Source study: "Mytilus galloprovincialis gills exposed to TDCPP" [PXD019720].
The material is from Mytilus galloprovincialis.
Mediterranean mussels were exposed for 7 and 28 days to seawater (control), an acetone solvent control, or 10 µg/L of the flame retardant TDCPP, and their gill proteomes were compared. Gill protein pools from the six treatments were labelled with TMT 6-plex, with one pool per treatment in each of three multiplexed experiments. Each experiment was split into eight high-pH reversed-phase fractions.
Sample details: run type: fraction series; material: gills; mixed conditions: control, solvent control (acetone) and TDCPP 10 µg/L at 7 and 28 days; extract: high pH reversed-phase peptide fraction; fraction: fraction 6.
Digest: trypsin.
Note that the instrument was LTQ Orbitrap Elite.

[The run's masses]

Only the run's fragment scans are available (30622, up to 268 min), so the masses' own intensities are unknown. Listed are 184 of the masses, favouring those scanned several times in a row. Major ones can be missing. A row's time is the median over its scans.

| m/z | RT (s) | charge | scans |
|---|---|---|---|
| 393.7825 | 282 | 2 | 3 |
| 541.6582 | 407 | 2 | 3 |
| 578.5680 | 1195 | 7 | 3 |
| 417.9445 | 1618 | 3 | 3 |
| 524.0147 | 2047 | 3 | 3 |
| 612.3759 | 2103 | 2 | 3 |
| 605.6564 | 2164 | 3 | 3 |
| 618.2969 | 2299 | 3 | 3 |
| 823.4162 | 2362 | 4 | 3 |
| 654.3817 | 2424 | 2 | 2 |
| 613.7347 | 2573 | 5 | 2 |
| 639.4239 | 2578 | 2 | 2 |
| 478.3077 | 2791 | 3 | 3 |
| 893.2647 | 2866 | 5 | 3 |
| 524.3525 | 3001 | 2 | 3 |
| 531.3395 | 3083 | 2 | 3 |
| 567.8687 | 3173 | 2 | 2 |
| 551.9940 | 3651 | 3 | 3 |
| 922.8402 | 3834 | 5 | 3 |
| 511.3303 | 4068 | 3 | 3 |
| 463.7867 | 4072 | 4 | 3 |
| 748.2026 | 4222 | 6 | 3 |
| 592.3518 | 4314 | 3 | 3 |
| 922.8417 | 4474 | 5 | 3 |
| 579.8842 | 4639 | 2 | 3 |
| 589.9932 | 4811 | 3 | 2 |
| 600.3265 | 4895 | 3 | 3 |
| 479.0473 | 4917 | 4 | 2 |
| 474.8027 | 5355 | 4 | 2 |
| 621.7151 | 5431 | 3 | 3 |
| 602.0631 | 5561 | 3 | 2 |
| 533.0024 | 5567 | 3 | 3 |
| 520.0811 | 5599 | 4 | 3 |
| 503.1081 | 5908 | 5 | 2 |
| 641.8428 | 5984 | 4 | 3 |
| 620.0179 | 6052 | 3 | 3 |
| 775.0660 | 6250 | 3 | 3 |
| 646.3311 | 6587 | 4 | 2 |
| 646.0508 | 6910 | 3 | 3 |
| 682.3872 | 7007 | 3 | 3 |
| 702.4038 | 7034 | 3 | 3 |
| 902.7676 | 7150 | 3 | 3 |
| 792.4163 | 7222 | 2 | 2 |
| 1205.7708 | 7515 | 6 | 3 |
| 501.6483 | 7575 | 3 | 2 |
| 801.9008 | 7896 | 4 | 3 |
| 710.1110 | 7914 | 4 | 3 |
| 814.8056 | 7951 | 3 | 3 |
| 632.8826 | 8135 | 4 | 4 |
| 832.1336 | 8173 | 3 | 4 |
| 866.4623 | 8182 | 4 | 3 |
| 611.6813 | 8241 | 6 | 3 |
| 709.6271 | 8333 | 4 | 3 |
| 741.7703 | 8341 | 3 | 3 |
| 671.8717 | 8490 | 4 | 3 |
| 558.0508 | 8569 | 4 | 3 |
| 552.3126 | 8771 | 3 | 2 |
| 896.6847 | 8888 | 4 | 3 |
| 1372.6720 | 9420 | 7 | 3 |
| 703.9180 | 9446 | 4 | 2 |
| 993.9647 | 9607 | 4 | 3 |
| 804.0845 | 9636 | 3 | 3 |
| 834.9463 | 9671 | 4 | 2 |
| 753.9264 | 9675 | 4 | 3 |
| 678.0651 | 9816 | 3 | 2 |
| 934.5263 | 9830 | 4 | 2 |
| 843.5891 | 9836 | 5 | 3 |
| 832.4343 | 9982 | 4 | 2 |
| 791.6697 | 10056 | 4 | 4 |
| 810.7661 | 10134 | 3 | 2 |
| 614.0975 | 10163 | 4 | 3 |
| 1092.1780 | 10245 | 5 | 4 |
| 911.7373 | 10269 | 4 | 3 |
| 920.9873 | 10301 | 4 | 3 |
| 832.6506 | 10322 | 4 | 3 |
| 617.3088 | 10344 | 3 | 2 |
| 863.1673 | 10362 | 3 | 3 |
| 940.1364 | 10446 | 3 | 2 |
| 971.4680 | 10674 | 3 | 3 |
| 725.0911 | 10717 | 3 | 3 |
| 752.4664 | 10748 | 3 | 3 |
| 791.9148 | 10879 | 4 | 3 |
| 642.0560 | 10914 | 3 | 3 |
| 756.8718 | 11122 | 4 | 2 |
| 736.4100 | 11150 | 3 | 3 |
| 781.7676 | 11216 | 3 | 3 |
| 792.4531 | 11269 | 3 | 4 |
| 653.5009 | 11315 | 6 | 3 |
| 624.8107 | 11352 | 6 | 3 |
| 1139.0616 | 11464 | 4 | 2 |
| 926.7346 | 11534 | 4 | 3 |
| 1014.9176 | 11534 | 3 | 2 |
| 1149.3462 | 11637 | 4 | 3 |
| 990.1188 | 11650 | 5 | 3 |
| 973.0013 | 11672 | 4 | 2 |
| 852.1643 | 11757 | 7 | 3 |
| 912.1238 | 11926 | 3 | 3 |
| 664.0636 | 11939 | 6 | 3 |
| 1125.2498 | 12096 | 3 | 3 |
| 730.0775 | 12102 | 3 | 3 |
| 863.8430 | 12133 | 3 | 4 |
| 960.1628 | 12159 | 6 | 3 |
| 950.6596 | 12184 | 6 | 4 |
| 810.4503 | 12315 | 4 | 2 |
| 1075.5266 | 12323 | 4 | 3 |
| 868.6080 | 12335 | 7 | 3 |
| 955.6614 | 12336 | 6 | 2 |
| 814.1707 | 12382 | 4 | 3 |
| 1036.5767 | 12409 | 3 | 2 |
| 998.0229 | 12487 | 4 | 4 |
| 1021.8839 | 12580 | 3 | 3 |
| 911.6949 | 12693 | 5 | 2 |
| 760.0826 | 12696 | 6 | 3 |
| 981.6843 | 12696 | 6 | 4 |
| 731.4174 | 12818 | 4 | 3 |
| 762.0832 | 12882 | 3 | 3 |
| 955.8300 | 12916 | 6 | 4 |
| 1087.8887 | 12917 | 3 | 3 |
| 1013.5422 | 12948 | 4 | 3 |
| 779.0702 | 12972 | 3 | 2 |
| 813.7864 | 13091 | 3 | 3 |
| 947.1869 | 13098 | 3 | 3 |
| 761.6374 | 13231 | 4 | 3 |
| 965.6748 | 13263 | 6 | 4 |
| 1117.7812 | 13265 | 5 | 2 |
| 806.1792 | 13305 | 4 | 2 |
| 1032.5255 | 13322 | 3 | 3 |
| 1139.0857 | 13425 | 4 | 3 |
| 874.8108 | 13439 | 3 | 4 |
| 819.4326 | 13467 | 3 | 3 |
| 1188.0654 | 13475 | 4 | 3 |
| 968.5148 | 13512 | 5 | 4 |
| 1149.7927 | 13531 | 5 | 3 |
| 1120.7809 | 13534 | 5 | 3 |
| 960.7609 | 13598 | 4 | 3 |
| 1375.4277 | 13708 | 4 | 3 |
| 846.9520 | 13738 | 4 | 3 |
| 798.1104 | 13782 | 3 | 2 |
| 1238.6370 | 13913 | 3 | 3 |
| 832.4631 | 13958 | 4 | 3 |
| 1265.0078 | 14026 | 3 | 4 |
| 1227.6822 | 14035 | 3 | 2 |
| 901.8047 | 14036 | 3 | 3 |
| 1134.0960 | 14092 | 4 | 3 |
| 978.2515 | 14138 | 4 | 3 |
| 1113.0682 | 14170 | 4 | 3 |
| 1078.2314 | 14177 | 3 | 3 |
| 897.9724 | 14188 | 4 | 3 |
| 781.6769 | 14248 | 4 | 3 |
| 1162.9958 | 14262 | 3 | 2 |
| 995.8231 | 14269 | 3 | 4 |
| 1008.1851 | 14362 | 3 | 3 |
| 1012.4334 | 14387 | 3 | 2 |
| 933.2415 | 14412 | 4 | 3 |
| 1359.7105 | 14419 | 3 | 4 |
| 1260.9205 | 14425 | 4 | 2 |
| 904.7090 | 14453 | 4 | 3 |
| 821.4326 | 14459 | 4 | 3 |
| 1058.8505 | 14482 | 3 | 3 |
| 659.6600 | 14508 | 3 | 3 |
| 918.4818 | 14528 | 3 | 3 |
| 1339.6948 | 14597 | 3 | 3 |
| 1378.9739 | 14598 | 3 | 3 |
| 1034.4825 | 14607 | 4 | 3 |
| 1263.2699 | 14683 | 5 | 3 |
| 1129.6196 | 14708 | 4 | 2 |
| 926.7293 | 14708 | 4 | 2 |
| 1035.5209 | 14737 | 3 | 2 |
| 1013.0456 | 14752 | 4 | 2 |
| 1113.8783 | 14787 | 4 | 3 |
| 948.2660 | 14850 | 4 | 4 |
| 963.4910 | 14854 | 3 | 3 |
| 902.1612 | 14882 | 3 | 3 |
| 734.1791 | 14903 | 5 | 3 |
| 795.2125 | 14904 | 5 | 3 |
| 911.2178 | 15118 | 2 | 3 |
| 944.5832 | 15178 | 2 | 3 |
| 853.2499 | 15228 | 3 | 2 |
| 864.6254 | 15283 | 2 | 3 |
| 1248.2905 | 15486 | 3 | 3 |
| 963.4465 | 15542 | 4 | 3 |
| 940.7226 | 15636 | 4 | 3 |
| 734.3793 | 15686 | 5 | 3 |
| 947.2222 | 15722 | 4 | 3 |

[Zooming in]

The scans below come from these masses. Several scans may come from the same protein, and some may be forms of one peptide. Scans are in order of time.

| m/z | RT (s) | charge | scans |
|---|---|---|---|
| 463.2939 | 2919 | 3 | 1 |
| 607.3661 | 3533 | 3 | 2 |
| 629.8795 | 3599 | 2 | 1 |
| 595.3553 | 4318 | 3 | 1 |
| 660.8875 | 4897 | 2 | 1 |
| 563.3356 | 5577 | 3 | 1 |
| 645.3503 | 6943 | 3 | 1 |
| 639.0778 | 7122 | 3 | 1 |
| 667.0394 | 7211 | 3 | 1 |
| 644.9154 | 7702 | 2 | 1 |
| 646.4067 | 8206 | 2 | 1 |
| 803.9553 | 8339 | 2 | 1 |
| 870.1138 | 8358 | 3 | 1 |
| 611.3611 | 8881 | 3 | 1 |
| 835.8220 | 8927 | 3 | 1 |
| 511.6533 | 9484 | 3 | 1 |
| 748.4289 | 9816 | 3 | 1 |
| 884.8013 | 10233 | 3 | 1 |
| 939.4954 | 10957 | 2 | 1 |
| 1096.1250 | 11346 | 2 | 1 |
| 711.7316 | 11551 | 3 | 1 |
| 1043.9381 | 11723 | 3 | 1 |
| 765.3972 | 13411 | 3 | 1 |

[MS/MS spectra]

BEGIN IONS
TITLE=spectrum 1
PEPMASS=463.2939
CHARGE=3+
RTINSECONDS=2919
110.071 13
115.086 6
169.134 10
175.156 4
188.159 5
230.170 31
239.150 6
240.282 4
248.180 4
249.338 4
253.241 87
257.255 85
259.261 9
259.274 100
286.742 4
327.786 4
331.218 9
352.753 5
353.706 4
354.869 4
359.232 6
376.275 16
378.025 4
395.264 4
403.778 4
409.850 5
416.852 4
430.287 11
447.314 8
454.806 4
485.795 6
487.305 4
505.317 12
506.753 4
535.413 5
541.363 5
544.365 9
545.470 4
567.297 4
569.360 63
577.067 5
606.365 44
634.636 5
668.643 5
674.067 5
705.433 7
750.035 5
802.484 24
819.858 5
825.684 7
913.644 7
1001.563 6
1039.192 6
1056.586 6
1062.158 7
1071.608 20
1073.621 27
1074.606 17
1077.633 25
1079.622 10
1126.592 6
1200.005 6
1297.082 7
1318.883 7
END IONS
Putative peptide: [TMT6plex]-TVRPVTEK[TMT6plex] (prob. 99%)
Fragment matches:
m/z 230.170: whole tag
m/z 331.218: b1
m/z 376.275: y1
m/z 430.287: b2
m/z 487.305: y2-18
m/z 505.317: y2
m/z 569.360: b3-17
m/z 606.365: y3
m/z 705.433: y4
m/z 802.484: y5

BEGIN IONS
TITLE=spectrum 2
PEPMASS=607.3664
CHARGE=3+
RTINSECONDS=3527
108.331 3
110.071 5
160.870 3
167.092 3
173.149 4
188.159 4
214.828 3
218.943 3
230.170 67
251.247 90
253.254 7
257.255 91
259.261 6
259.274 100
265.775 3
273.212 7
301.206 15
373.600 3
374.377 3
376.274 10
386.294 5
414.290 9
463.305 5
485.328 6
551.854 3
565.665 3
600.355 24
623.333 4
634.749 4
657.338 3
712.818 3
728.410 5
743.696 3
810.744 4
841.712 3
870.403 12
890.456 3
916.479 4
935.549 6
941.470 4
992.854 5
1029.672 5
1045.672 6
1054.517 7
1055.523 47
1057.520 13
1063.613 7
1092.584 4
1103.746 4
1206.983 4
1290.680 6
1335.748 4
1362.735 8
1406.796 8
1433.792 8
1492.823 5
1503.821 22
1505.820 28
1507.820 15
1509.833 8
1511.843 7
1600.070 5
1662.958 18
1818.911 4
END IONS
Putative peptide: [TMT6plex]-ALADQSTGNK[TMT6plex]K[TMT6plex] (prob. 90%)
Fragment matches:
m/z 230.170: whole tag
m/z 273.212: a1
m/z 301.206: b1
m/z 376.274: y1
m/z 386.294: a2
m/z 414.290: b2
m/z 485.328: b3
m/z 600.355: b4
m/z 728.410: b5
m/z 916.479: b7
m/z 1335.748: y8
m/z 1406.796: y9

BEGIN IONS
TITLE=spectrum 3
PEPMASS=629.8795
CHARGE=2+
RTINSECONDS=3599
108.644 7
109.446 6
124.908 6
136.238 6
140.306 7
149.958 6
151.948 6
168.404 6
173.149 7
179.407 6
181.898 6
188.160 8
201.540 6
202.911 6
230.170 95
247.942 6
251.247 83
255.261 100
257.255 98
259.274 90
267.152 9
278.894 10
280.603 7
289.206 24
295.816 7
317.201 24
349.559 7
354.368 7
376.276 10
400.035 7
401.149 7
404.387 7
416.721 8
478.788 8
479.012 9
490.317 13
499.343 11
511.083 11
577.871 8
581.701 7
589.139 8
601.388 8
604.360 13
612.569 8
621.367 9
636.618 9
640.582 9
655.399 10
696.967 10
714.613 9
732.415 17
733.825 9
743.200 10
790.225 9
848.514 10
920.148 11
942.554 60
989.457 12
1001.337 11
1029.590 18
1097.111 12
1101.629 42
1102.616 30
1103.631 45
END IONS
Putative peptide: [TMT6plex]-SPLQNNK[TMT6plex] (prob. 65%)
Fragment matches:
m/z 230.170: whole tag
m/z 289.206: a1
m/z 317.201: b1
m/z 376.276: y1
m/z 490.317: y2
m/z 499.343: a3
m/z 604.360: y3
m/z 621.367: prec-17^2
m/z 655.399: b4
m/z 732.415: y4
m/z 942.554: y6

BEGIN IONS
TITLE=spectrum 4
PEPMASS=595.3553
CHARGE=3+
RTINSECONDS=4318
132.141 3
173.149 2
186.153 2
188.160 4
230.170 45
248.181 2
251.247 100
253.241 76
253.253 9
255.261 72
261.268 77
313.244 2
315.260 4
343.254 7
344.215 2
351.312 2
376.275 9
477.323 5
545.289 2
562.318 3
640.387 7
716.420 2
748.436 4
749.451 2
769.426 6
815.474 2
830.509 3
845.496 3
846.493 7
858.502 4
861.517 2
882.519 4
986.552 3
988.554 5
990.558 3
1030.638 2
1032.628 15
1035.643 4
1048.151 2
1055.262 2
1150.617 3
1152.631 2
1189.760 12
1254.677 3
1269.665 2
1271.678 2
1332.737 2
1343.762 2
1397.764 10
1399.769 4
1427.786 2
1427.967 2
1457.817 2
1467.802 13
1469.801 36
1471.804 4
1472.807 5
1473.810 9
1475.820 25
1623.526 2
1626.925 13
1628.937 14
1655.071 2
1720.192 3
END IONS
Putative peptide: [TMT6plex]-GGSGGK[TMT6plex]LEYTK[TMT6plex] (prob. 90%)
Fragment matches:
m/z 230.170: whole tag
m/z 344.215: b2
m/z 376.275: y1
m/z 477.323: y2
m/z 545.289: b5
m/z 640.387: y3
m/z 749.451: y10^2
m/z 769.426: y4
m/z 882.519: y5

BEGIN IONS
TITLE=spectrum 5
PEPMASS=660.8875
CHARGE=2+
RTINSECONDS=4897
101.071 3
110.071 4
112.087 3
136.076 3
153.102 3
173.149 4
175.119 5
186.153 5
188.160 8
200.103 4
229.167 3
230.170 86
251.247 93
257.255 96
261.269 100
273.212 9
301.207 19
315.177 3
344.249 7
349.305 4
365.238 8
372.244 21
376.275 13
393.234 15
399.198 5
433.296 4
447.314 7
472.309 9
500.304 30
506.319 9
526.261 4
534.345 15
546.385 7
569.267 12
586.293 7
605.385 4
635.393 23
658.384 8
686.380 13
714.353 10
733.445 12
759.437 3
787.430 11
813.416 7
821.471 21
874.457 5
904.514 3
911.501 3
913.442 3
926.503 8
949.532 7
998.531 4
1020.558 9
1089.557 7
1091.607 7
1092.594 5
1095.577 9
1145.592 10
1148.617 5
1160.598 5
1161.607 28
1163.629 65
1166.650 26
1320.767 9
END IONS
Putative peptide: [TMT6plex]-AAQWTSAK[TMT6plex] (prob. 99%)
Fragment matches:
m/z 101.071: imm(Q)
m/z 230.170: whole tag
m/z 273.212: a1
m/z 301.207: b1
m/z 344.249: a2
m/z 372.244: b2
m/z 376.275: y1
m/z 447.314: y2
m/z 472.309: a3
m/z 500.304: b3
m/z 534.345: y3
m/z 635.393: y4
m/z 658.384: a4
m/z 686.380: b4
m/z 759.437: a5
m/z 787.430: b5
m/z 821.471: y5
m/z 874.457: b6
m/z 949.532: y6
m/z 1320.767: prec

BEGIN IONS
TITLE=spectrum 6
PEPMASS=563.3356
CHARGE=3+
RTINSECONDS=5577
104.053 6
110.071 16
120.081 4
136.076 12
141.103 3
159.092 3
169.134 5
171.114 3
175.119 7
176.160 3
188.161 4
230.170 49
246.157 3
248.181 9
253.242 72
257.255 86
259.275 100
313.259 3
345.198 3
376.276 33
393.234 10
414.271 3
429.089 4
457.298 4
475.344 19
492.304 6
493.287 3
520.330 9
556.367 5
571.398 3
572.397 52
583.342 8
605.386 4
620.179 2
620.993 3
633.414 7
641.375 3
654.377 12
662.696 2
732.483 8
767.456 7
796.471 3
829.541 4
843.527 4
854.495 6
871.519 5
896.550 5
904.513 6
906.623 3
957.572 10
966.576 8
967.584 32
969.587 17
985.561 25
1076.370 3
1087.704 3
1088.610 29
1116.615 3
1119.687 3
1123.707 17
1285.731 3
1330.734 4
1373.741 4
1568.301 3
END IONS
Putative peptide: [TMT6plex]-DRVALSNMPVK[TMT6plex] (prob. 99%)
Fragment matches:
m/z 104.053: imm(M)
m/z 230.170: whole tag
m/z 345.198: b1
m/z 376.276: y1
m/z 475.344: y2
m/z 493.287: b7^2
m/z 572.397: y3
m/z 583.342: b3-17
m/z 654.377: b4-17
m/z 767.456: b5-17
m/z 843.527: a6
m/z 854.495: b6-17
m/z 871.519: b6
m/z 904.513: y6
m/z 957.572: a7
m/z 985.561: b7

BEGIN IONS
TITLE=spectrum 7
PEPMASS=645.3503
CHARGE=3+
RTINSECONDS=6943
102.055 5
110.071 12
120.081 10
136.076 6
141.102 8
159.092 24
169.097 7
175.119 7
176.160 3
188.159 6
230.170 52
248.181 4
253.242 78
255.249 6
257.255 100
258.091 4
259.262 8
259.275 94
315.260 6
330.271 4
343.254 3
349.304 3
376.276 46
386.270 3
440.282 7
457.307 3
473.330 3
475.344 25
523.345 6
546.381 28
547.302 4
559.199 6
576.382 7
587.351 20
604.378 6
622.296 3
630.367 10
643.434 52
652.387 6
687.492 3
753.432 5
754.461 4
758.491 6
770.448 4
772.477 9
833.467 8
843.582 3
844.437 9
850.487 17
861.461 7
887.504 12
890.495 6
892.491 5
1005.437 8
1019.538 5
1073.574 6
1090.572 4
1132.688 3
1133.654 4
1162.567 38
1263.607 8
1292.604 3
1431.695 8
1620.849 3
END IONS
Putative peptide: [TMT6plex]-RAFPC[Carbamidomethyl]WDEPAVK[TMT6plex] (prob. 99%)
Fragment matches:
m/z 102.055: imm(E)
m/z 120.081: imm(F)
m/z 159.092: imm(W)
m/z 230.170: whole tag
m/z 376.276: y1
m/z 386.270: b1
m/z 440.282: b2-17
m/z 457.307: b2
m/z 475.344: y2
m/z 546.381: y3
m/z 559.199: internal PC[Carbamidomethyl]WD
m/z 576.382: a3
m/z 587.351: b3-17
m/z 604.378: b3
m/z 643.434: y4
m/z 754.461: y5-18
m/z 772.477: y5
m/z 833.467: a5
m/z 844.437: b5-17
m/z 861.461: b5
m/z 887.504: y6
m/z 1073.574: y7
m/z 1162.567: b7

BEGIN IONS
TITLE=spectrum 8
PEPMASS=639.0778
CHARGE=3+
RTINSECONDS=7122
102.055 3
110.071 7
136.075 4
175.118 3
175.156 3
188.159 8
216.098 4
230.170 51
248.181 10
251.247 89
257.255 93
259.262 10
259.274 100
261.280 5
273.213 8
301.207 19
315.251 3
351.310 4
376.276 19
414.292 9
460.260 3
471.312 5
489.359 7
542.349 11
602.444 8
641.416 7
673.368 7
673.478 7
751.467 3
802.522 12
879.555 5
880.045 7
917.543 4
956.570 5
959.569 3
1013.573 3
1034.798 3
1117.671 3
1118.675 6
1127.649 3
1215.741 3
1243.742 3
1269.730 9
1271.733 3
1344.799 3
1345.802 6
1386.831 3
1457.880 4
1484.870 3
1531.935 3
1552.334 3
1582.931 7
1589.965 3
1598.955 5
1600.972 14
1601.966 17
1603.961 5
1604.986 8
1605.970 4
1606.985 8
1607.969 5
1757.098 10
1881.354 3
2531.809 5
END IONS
Putative peptide: [TMT6plex]-AIGAVK[TMT6plex]DEALIK[TMT6plex] (prob. 99%)
Fragment matches:
m/z 102.055: imm(E)
m/z 230.170: whole tag
m/z 273.213: a1
m/z 301.207: b1
m/z 376.276: y1
m/z 414.292: b2
m/z 471.312: b3
m/z 489.359: y2
m/z 542.349: b4
m/z 602.444: y3
m/z 641.416: b5
m/z 673.478: y4
m/z 751.467: y10^2
m/z 802.522: y5
m/z 917.543: y6

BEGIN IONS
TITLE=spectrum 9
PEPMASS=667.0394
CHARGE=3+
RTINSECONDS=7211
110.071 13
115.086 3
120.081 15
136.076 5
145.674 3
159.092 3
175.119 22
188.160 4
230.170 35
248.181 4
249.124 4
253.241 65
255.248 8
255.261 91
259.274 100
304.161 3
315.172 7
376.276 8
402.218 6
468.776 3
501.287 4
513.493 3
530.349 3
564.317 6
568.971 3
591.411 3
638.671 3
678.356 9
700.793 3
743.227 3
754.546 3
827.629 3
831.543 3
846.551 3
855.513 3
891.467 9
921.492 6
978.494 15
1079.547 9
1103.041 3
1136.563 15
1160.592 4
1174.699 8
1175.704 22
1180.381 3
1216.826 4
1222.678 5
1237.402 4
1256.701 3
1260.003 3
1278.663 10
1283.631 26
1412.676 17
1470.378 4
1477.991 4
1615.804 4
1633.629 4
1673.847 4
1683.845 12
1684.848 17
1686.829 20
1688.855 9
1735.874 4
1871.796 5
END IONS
Putative peptide: [TMT6plex]-K[TMT6plex]EFGTSGGVNLFER (prob. 99%)
Fragment matches:
m/z 120.081: imm(F)
m/z 175.119: y1
m/z 230.170: whole tag
m/z 304.161: y2
m/z 564.317: y4
m/z 678.356: y5
m/z 891.467: y8
m/z 978.494: y9
m/z 1079.547: y10
m/z 1136.563: y11
m/z 1222.678: b8
m/z 1283.631: y12
m/z 1412.676: y13

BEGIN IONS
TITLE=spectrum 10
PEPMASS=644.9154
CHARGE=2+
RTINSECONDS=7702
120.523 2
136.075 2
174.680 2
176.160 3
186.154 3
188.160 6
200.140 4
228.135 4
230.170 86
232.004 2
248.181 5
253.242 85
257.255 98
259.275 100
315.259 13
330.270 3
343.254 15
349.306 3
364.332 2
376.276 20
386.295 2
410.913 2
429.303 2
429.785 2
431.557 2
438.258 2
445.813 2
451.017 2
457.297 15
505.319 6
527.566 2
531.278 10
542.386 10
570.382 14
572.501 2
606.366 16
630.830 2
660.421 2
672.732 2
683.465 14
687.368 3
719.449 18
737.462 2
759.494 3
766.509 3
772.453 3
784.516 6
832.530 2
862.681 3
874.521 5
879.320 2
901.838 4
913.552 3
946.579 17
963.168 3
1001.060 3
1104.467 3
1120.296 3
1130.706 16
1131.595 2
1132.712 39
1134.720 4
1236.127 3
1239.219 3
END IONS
Putative peptide: [TMT6plex]-INILTEK[TMT6plex] (prob. 45%); alternatively [TMT6plex]-LNIITEK[TMT6plex] (prob. 45%)
These differ only by I and L, which have the same mass.
Fragment matches, taking the likeliest candidate:
m/z 230.170: whole tag
m/z 315.259: a1
m/z 343.254: b1
m/z 376.276: y1
m/z 429.303: a2
m/z 457.297: b2
m/z 505.319: y2
m/z 542.386: a3
m/z 570.382: b3
m/z 606.366: y3
m/z 683.465: b4
m/z 719.449: y4
m/z 766.509: b5-18
m/z 784.516: b5
m/z 832.530: y5
m/z 913.552: b6
m/z 946.579: y6

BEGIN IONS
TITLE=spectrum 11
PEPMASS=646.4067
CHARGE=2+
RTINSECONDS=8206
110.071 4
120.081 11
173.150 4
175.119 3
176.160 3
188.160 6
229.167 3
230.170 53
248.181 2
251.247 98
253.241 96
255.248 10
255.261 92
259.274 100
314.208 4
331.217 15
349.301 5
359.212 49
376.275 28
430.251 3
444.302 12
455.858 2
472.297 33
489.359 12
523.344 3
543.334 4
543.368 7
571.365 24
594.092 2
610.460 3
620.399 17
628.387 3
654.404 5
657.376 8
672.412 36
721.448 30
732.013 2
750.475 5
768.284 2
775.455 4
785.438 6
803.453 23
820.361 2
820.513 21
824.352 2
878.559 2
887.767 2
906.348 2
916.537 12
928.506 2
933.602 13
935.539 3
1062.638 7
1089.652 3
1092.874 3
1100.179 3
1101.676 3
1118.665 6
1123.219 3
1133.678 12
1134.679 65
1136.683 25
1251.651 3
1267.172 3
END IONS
Putative peptide: [TMT6plex]-ELVTMLK[TMT6plex] (prob. 99%)
Fragment matches:
m/z 230.170: whole tag
m/z 314.208: internal LVT
m/z 331.217: a1
m/z 359.212: b1
m/z 376.275: y1
m/z 444.302: a2
m/z 472.297: b2
m/z 489.359: y2
m/z 543.368: a3
m/z 571.365: b3
m/z 620.399: y3
m/z 654.404: b4-18
m/z 672.412: b4
m/z 721.448: y4
m/z 775.455: a5
m/z 785.438: b5-18
m/z 803.453: b5
m/z 820.513: y5
m/z 916.537: b6
m/z 933.602: y6

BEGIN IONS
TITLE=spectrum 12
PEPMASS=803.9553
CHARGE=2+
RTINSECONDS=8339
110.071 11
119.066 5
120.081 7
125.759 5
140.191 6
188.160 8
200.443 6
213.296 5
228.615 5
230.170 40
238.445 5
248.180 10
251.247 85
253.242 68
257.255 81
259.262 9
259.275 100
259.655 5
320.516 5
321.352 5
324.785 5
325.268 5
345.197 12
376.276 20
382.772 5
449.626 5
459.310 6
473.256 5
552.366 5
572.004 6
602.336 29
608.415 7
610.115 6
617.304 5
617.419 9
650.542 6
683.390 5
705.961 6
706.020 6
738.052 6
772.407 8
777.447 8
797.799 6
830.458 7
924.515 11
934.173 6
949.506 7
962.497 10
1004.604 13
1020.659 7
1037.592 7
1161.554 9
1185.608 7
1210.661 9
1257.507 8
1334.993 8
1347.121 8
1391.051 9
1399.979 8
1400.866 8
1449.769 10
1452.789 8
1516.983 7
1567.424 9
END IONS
Putative peptide: [TMT6plex]-DQPLFC[Carbamidomethyl]LQK[TMT6plex] (prob. 90%)
Fragment matches:
m/z 120.081: imm(F)
m/z 230.170: whole tag
m/z 345.197: b1
m/z 376.276: y1
m/z 473.256: b2
m/z 617.419: y3
m/z 683.390: b4
m/z 777.447: y4
m/z 830.458: b5
m/z 924.515: y5
m/z 1037.592: y6

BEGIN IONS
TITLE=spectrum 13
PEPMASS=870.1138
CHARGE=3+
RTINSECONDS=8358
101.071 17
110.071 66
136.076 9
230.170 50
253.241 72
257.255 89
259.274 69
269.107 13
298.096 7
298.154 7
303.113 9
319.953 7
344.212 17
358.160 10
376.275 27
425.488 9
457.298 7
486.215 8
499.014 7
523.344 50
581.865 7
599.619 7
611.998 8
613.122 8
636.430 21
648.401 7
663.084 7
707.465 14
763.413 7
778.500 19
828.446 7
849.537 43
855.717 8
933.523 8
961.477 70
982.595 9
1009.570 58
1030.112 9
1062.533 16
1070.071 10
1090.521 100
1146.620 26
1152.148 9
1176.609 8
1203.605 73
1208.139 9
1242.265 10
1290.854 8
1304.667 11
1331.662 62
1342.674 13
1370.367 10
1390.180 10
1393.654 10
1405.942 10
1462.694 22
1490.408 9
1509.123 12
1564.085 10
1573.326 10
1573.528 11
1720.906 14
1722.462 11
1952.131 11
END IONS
Putative peptide: [TMT6plex]-NLNSSTDELQMHC[Carbamidomethyl]AAAIFK[TMT6plex] (prob. 99%)
Fragment matches:
m/z 101.071: imm(Q)
m/z 110.071: imm(H)
m/z 230.170: whole tag
m/z 269.107: internal MH
m/z 298.096: internal HC[Carbamidomethyl]
m/z 303.113: internal C[Carbamidomethyl]AA
m/z 344.212: b1
m/z 358.160: internal DEL
m/z 376.275: y1
m/z 457.298: b2
m/z 523.344: y2
m/z 636.430: y3
m/z 707.465: y4
m/z 778.500: y5
m/z 828.446: b6-18
m/z 849.537: y6
m/z 961.477: b7
m/z 1009.570: y7
m/z 1090.521: b8
m/z 1146.620: y8
m/z 1203.605: b9
m/z 1304.667: prec^2
m/z 1331.662: b10
m/z 1462.694: b11

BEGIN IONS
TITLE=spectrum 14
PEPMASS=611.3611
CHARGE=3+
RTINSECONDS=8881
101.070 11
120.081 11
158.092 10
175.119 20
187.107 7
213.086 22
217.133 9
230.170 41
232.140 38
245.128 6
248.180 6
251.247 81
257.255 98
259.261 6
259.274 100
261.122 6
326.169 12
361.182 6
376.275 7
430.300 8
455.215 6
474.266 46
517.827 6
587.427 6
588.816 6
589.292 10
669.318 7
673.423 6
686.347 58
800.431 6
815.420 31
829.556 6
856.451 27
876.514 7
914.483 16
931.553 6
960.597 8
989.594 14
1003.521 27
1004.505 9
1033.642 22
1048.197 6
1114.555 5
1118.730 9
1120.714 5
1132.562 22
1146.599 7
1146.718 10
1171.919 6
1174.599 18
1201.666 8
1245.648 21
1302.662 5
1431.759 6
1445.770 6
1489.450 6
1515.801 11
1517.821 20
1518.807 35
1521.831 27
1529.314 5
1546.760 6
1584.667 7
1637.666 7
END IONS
Putative peptide: [TMT6plex]-K[TMT6plex]IEFGLPDLEGR (prob. 99%)
Fragment matches:
m/z 120.081: imm(F)
m/z 158.092: y1-17
m/z 175.119: y1
m/z 230.170: whole tag
m/z 232.140: y2
m/z 326.169: internal LPD
m/z 361.182: y3
m/z 455.215: internal PDLE
m/z 474.266: y4
m/z 587.427: b1
m/z 589.292: y5
m/z 669.318: y6-17
m/z 686.347: y6
m/z 829.556: b3
m/z 856.451: y8
m/z 1003.521: y9
m/z 1033.642: b5
m/z 1114.555: y10-18
m/z 1118.730: a6
m/z 1132.562: y10
m/z 1146.718: b6
m/z 1245.648: y11

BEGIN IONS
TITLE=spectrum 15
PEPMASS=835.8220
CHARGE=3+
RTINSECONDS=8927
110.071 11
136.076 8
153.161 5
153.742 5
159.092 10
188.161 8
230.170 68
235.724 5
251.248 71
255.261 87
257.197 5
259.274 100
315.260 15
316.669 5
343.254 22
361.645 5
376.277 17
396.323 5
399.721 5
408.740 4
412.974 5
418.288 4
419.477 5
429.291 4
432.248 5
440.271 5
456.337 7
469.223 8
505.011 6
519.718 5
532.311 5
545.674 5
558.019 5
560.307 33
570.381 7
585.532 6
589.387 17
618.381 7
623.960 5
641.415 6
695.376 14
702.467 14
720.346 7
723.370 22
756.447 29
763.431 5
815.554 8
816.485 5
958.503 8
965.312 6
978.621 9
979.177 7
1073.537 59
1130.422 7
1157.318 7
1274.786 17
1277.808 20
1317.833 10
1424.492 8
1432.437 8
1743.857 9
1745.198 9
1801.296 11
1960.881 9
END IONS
Putative peptide: [TMT6plex]-IINADSDDPK[TMT6plex]YIINVK[TMT6plex] (prob. 99%)
Fragment matches:
m/z 136.076: imm(Y)
m/z 230.170: whole tag
m/z 315.260: a1
m/z 343.254: b1
m/z 376.277: y1
m/z 456.337: b2
m/z 570.381: b3
m/z 589.387: y3
m/z 618.381: internal PK[TMT6plex]Y
m/z 641.415: b4
m/z 702.467: y4
m/z 756.447: b5
m/z 815.554: y5
m/z 958.503: b7
m/z 978.621: y6
m/z 1073.537: b8

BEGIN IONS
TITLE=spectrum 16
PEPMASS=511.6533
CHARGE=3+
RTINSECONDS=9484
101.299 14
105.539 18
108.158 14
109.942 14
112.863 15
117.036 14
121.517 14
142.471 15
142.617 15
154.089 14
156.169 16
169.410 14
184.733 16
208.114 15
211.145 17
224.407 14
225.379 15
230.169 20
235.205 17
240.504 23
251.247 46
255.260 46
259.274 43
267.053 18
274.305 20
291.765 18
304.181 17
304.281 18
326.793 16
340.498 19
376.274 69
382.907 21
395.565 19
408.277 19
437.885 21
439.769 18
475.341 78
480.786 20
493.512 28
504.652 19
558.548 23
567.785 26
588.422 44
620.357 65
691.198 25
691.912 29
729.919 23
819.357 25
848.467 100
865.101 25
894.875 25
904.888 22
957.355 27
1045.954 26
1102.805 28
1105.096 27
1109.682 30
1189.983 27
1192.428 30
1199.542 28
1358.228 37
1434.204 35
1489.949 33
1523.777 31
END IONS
Putative peptide: [TMT6plex]-LYGGLDPLVK[TMT6plex] (prob. 98%)
Fragment matches:
m/z 230.169: whole tag
m/z 376.274: y1
m/z 475.341: y2
m/z 588.422: y3
m/z 620.357: b4
m/z 848.467: b6

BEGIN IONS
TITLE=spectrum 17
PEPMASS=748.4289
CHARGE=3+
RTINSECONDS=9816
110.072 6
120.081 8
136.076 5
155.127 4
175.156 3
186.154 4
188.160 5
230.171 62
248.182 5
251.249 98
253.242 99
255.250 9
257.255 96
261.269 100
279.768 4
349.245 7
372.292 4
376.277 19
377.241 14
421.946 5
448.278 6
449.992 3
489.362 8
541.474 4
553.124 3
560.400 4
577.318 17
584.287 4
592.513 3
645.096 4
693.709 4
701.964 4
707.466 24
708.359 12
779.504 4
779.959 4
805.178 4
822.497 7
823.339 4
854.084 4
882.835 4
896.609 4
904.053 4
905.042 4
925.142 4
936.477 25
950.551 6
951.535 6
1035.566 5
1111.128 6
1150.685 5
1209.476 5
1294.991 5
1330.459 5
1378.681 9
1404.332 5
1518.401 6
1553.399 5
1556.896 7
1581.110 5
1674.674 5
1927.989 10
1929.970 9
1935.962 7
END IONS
Putative peptide: [TMT6plex]-FAEMIDK[TMT6plex]QDFALK[TMT6plex] (prob. 99%)
Fragment matches:
m/z 120.081: imm(F)
m/z 230.171: whole tag
m/z 349.245: a1
m/z 376.277: y1
m/z 377.241: b1
m/z 448.278: b2
m/z 489.362: y2
m/z 560.400: y3
m/z 577.318: b3
m/z 707.466: y4
m/z 708.359: b4
m/z 822.497: y5
m/z 936.477: b6
m/z 950.551: y6

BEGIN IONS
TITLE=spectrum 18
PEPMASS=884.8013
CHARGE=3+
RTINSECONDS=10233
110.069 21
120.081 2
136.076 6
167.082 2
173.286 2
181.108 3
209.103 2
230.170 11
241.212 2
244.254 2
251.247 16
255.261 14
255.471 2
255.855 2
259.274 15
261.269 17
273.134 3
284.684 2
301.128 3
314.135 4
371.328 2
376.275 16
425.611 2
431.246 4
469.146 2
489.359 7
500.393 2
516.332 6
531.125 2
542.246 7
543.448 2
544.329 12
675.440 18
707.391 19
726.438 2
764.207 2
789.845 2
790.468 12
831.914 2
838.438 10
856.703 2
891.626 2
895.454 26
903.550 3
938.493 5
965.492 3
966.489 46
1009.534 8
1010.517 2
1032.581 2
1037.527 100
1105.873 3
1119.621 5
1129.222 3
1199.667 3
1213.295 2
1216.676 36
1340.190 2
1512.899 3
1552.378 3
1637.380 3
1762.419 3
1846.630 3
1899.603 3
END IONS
Putative peptide: [TMT6plex]-SNIYMGAAHYVPSEIDWIK[TMT6plex] (prob. 99%)
Fragment matches:
m/z 110.069: imm(H)
m/z 136.076: imm(Y)
m/z 181.108: internal AH-28
m/z 209.103: internal AH
m/z 230.170: whole tag
m/z 273.134: internal HY-28
m/z 301.128: internal HY
m/z 314.135: internal PSE
m/z 376.275: y1
m/z 431.246: b2
m/z 489.359: y2
m/z 516.332: a3
m/z 542.246: internal PSEID
m/z 544.329: b3
m/z 675.440: y3
m/z 707.391: b4
m/z 790.468: y4
m/z 838.438: b5
m/z 895.454: b6
m/z 903.550: y5
m/z 938.493: a7
m/z 966.489: b7
m/z 1009.534: a8
m/z 1037.527: b8
m/z 1119.621: y7
m/z 1216.676: y8

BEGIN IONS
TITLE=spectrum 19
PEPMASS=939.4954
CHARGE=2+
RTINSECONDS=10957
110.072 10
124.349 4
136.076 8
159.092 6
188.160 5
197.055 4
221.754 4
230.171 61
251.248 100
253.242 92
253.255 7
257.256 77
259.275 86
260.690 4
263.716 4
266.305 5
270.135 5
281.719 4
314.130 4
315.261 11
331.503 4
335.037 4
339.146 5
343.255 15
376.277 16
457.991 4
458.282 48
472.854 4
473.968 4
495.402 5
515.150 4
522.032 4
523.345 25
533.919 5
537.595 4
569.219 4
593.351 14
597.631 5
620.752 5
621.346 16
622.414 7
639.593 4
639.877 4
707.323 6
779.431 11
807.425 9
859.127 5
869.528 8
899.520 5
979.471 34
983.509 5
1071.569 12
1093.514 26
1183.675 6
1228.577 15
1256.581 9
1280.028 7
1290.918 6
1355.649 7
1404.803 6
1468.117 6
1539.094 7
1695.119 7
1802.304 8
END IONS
Putative peptide: [TMT6plex]-LDYWGDNYVFK[TMT6plex] (prob. 99%)
Fragment matches:
m/z 136.076: imm(Y)
m/z 159.092: imm(W)
m/z 230.171: whole tag
m/z 315.261: a1
m/z 343.255: b1
m/z 376.277: y1
m/z 458.282: b2
m/z 523.345: y2
m/z 593.351: a3
m/z 621.346: b3
m/z 622.414: y3
m/z 779.431: a4
m/z 807.425: b4
m/z 899.520: y5
m/z 979.471: b6
m/z 1071.569: y7
m/z 1093.514: b7
m/z 1256.581: b8
m/z 1355.649: b9

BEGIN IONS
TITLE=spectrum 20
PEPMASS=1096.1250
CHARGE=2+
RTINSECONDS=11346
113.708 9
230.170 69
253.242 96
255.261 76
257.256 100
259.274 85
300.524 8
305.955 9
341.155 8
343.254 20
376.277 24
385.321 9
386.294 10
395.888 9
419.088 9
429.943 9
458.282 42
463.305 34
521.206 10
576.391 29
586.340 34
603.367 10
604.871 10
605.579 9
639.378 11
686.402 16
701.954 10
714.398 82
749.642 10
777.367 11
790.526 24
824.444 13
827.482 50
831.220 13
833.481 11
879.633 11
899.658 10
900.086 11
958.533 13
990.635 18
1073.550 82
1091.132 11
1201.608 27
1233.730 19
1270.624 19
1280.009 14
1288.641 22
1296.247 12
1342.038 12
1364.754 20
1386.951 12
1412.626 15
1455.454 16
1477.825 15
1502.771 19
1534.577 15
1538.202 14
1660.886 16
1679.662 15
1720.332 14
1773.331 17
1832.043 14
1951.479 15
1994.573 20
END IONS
Putative peptide: [TMT6plex]-LDQQLMDQSITIISK[TMT6plex] (prob. 99%)
Fragment matches:
m/z 230.170: whole tag
m/z 343.254: b1
m/z 376.277: y1
m/z 458.282: b2
m/z 463.305: y2
m/z 576.391: y3
m/z 586.340: b3
m/z 686.402: a4
m/z 714.398: b4
m/z 790.526: y5
m/z 827.482: b5
m/z 990.635: y7
m/z 1073.550: b7
m/z 1201.608: b8
m/z 1233.730: y9
m/z 1270.624: b9-18
m/z 1288.641: b9
m/z 1364.754: y10
m/z 1502.771: b11

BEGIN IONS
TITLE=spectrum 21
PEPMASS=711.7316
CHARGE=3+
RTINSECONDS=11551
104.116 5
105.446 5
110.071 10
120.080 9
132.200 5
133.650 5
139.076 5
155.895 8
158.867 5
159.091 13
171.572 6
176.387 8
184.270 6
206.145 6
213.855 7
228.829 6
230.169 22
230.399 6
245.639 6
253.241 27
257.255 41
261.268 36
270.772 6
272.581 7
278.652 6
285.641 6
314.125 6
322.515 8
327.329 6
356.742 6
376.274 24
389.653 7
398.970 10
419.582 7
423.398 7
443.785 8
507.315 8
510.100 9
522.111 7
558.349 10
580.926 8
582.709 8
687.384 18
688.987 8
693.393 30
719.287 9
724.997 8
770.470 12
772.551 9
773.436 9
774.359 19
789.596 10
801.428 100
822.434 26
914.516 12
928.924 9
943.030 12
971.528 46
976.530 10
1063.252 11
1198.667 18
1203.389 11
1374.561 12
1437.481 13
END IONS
Putative peptide: [TMT6plex]-QSLENIGLNIEWMK[TMT6plex] (prob. 99%)
Fragment matches:
m/z 159.091: imm(W)
m/z 230.169: whole tag
m/z 376.274: y1
m/z 507.315: y2
m/z 558.349: b3
m/z 687.384: b4
m/z 693.393: y3
m/z 773.436: a5
m/z 801.428: b5
m/z 822.434: y4
m/z 914.516: b6
m/z 971.528: b7
m/z 1198.667: b9

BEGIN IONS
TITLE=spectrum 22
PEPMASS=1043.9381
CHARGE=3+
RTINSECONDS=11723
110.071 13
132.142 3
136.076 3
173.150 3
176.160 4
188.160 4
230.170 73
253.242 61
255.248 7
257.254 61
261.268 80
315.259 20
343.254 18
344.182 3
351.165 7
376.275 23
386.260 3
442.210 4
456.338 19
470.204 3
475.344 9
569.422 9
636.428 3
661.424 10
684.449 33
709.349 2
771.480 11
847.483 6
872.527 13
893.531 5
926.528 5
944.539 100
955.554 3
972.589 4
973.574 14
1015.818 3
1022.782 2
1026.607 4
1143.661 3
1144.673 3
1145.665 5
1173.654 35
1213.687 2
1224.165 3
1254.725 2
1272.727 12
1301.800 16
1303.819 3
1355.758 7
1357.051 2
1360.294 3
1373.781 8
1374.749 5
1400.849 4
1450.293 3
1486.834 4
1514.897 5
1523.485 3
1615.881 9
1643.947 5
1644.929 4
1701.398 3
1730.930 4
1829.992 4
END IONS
Putative peptide: [TMT6plex]-ILLDSTTAEVTLENVK[TMT6plex]PGEWVK[TMT6plex] (prob. 99%)
Fragment matches:
m/z 230.170: whole tag
m/z 315.259: a1
m/z 343.254: b1
m/z 344.182: internal TLE
m/z 376.275: y1
m/z 456.338: b2
m/z 470.204: internal PGEW
m/z 475.344: y2
m/z 569.422: b3
m/z 661.424: y3
m/z 684.449: b4
m/z 771.480: b5
m/z 847.483: y5
m/z 872.527: b6
m/z 926.528: y6-18
m/z 944.539: y6
m/z 955.554: b7-18
m/z 973.574: b7
m/z 1026.607: b8-18
m/z 1145.665: a9
m/z 1173.654: b9
m/z 1254.725: b10-18
m/z 1272.727: b10
m/z 1301.800: y7
m/z 1355.758: b11-18
m/z 1373.781: b11
m/z 1400.849: y8
m/z 1514.897: y9
m/z 1615.881: b13
m/z 1643.947: y10

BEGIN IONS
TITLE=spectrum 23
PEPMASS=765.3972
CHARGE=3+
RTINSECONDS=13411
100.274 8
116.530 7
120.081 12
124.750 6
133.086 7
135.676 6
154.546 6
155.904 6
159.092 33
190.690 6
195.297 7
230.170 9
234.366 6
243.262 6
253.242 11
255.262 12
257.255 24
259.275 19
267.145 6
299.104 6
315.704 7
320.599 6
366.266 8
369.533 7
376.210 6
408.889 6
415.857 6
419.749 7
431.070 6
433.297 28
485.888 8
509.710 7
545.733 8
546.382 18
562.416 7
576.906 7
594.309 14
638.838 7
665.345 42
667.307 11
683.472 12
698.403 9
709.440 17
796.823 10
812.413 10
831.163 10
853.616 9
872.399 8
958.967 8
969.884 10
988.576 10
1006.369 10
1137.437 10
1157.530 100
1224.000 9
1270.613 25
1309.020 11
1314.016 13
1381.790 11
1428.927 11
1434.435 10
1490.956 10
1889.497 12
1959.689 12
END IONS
Putative peptide: [TMT6plex]-YSNAFTEDLWEYLGK[TMT6plex] (prob. 99%)
Fragment matches:
m/z 120.081: imm(F)
m/z 159.092: imm(W)
m/z 230.170: whole tag
m/z 419.749: y5^2
m/z 433.297: y2
m/z 546.382: y3
m/z 594.309: b3
m/z 665.345: b4
m/z 709.440: y4
m/z 812.413: b5
m/z 1157.530: b8
m/z 1270.613: b9

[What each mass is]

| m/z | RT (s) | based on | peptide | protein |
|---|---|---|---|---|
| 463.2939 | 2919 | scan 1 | [TMT6plex]-TVRPVTEK[TMT6plex] | H(+)-transporting two-sector ATPase (A0A8B6EUI4) |
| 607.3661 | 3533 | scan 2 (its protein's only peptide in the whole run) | [TMT6plex]-ALADQSTGNK[TMT6plex]K[TMT6plex] | Kinesin-like protein 6 (A0A8B6DI88) (rests on one peptide) |
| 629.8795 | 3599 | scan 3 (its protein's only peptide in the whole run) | [TMT6plex]-SPLQNNK[TMT6plex] (uncertain) | Vitellinogen open beta-sheet domain-containing protein (A0A8B6HL13), if the peptide is right (rests on one peptide) |
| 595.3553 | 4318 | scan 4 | [TMT6plex]-GGSGGK[TMT6plex]LEYTK[TMT6plex] | U-box domain-containing protein (A0A8B6HT28) |
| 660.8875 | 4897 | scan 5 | [TMT6plex]-AAQWTSAK[TMT6plex] | U-box domain-containing protein (A0A8B6HT28) |
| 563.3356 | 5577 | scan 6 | [TMT6plex]-DRVALSNMPVK[TMT6plex] | Aminopeptidase (A0A8B6D196) |
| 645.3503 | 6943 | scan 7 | [TMT6plex]-RAFPC[Carbamidomethyl]WDEPAVK[TMT6plex] | Aminopeptidase (A0A8B6D196) |
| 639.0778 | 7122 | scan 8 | [TMT6plex]-AIGAVK[TMT6plex]DEALIK[TMT6plex] | Aminopeptidase (A0A8B6D196) |
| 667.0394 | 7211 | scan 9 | [TMT6plex]-K[TMT6plex]EFGTSGGVNLFER | Uncharacterized protein (A0A8B6F9E0) |
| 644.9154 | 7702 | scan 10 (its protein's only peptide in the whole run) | [TMT6plex]-INILTEK[TMT6plex] (I or L uncertain) | Centrosomal protein CEP152 (A0A8B6H850) (rests on one peptide) |
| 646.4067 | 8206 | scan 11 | [TMT6plex]-ELVTMLK[TMT6plex] | U-box domain-containing protein (A0A8B6HT28) |
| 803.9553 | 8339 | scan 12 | [TMT6plex]-DQPLFC[Carbamidomethyl]LQK[TMT6plex] | U-box domain-containing protein (A0A8B6HT28) |
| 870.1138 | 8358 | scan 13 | [TMT6plex]-NLNSSTDELQMHC[Carbamidomethyl]AAAIFK[TMT6plex] | U-box domain-containing protein (A0A8B6HT28) |
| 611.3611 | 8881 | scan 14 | [TMT6plex]-K[TMT6plex]IEFGLPDLEGR | 26S proteasome regulatory subunit 7 (A0A8B6D816) |
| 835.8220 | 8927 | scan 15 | [TMT6plex]-IINADSDDPK[TMT6plex]YIINVK[TMT6plex] | 26S proteasome regulatory subunit 7 (A0A8B6D816) |
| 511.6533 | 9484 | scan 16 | [TMT6plex]-LYGGLDPLVK[TMT6plex] | U-box domain-containing protein (A0A8B6HT28) |
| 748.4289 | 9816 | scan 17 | [TMT6plex]-FAEMIDK[TMT6plex]QDFALK[TMT6plex] | U-box domain-containing protein (A0A8B6HT28) |
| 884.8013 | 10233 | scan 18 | [TMT6plex]-SNIYMGAAHYVPSEIDWIK[TMT6plex] | Uncharacterized protein (A0A8B6F9E0) |
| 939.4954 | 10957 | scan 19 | [TMT6plex]-LDYWGDNYVFK[TMT6plex] | U-box domain-containing protein (A0A8B6HT28) |
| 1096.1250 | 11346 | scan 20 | [TMT6plex]-LDQQLMDQSITIISK[TMT6plex] | U-box domain-containing protein (A0A8B6HT28) |
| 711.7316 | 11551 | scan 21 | [TMT6plex]-QSLENIGLNIEWMK[TMT6plex] | Aminopeptidase (A0A8B6D196) |
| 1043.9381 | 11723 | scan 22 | [TMT6plex]-ILLDSTTAEVTLENVK[TMT6plex]PGEWVK[TMT6plex] | Aminopeptidase (A0A8B6D196) |
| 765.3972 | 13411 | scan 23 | [TMT6plex]-YSNAFTEDLWEYLGK[TMT6plex] | Aminopeptidase (A0A8B6D196) |

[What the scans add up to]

- Scans 4, 5, 11, 12, 13, 16, 17, 19 and 20: 9 peptides of U-box domain-containing protein (MGAL_10B000890, A0A8B6HT28). These scans cover residues 8-26, 90-98, 204-218, 250-260, 320-326, 332-344, 702-720 and 733-742 of its 1065 residues.
- Scans 6, 7, 8, 21, 22 and 23: 6 peptides of Aminopeptidase (MGAL_10B019629, A0A8B6D196). These scans cover residues 213-224, 236-246, 497-511, 586-607, 808-819 and 911-924 of its 939 residues.
- Scans 9 and 18: 2 peptides of Uncharacterized protein (MGAL_10B070356, A0A8B6F9E0). These scans cover residues 32-45 and 63-81 of its 205 residues.
- Scans 14 and 15: 2 peptides of 26S proteasome regulatory subunit 7 (MGAL_10B022921, A0A8B6D816). These scans cover residues 103-118 and 363-374 of its 456 residues.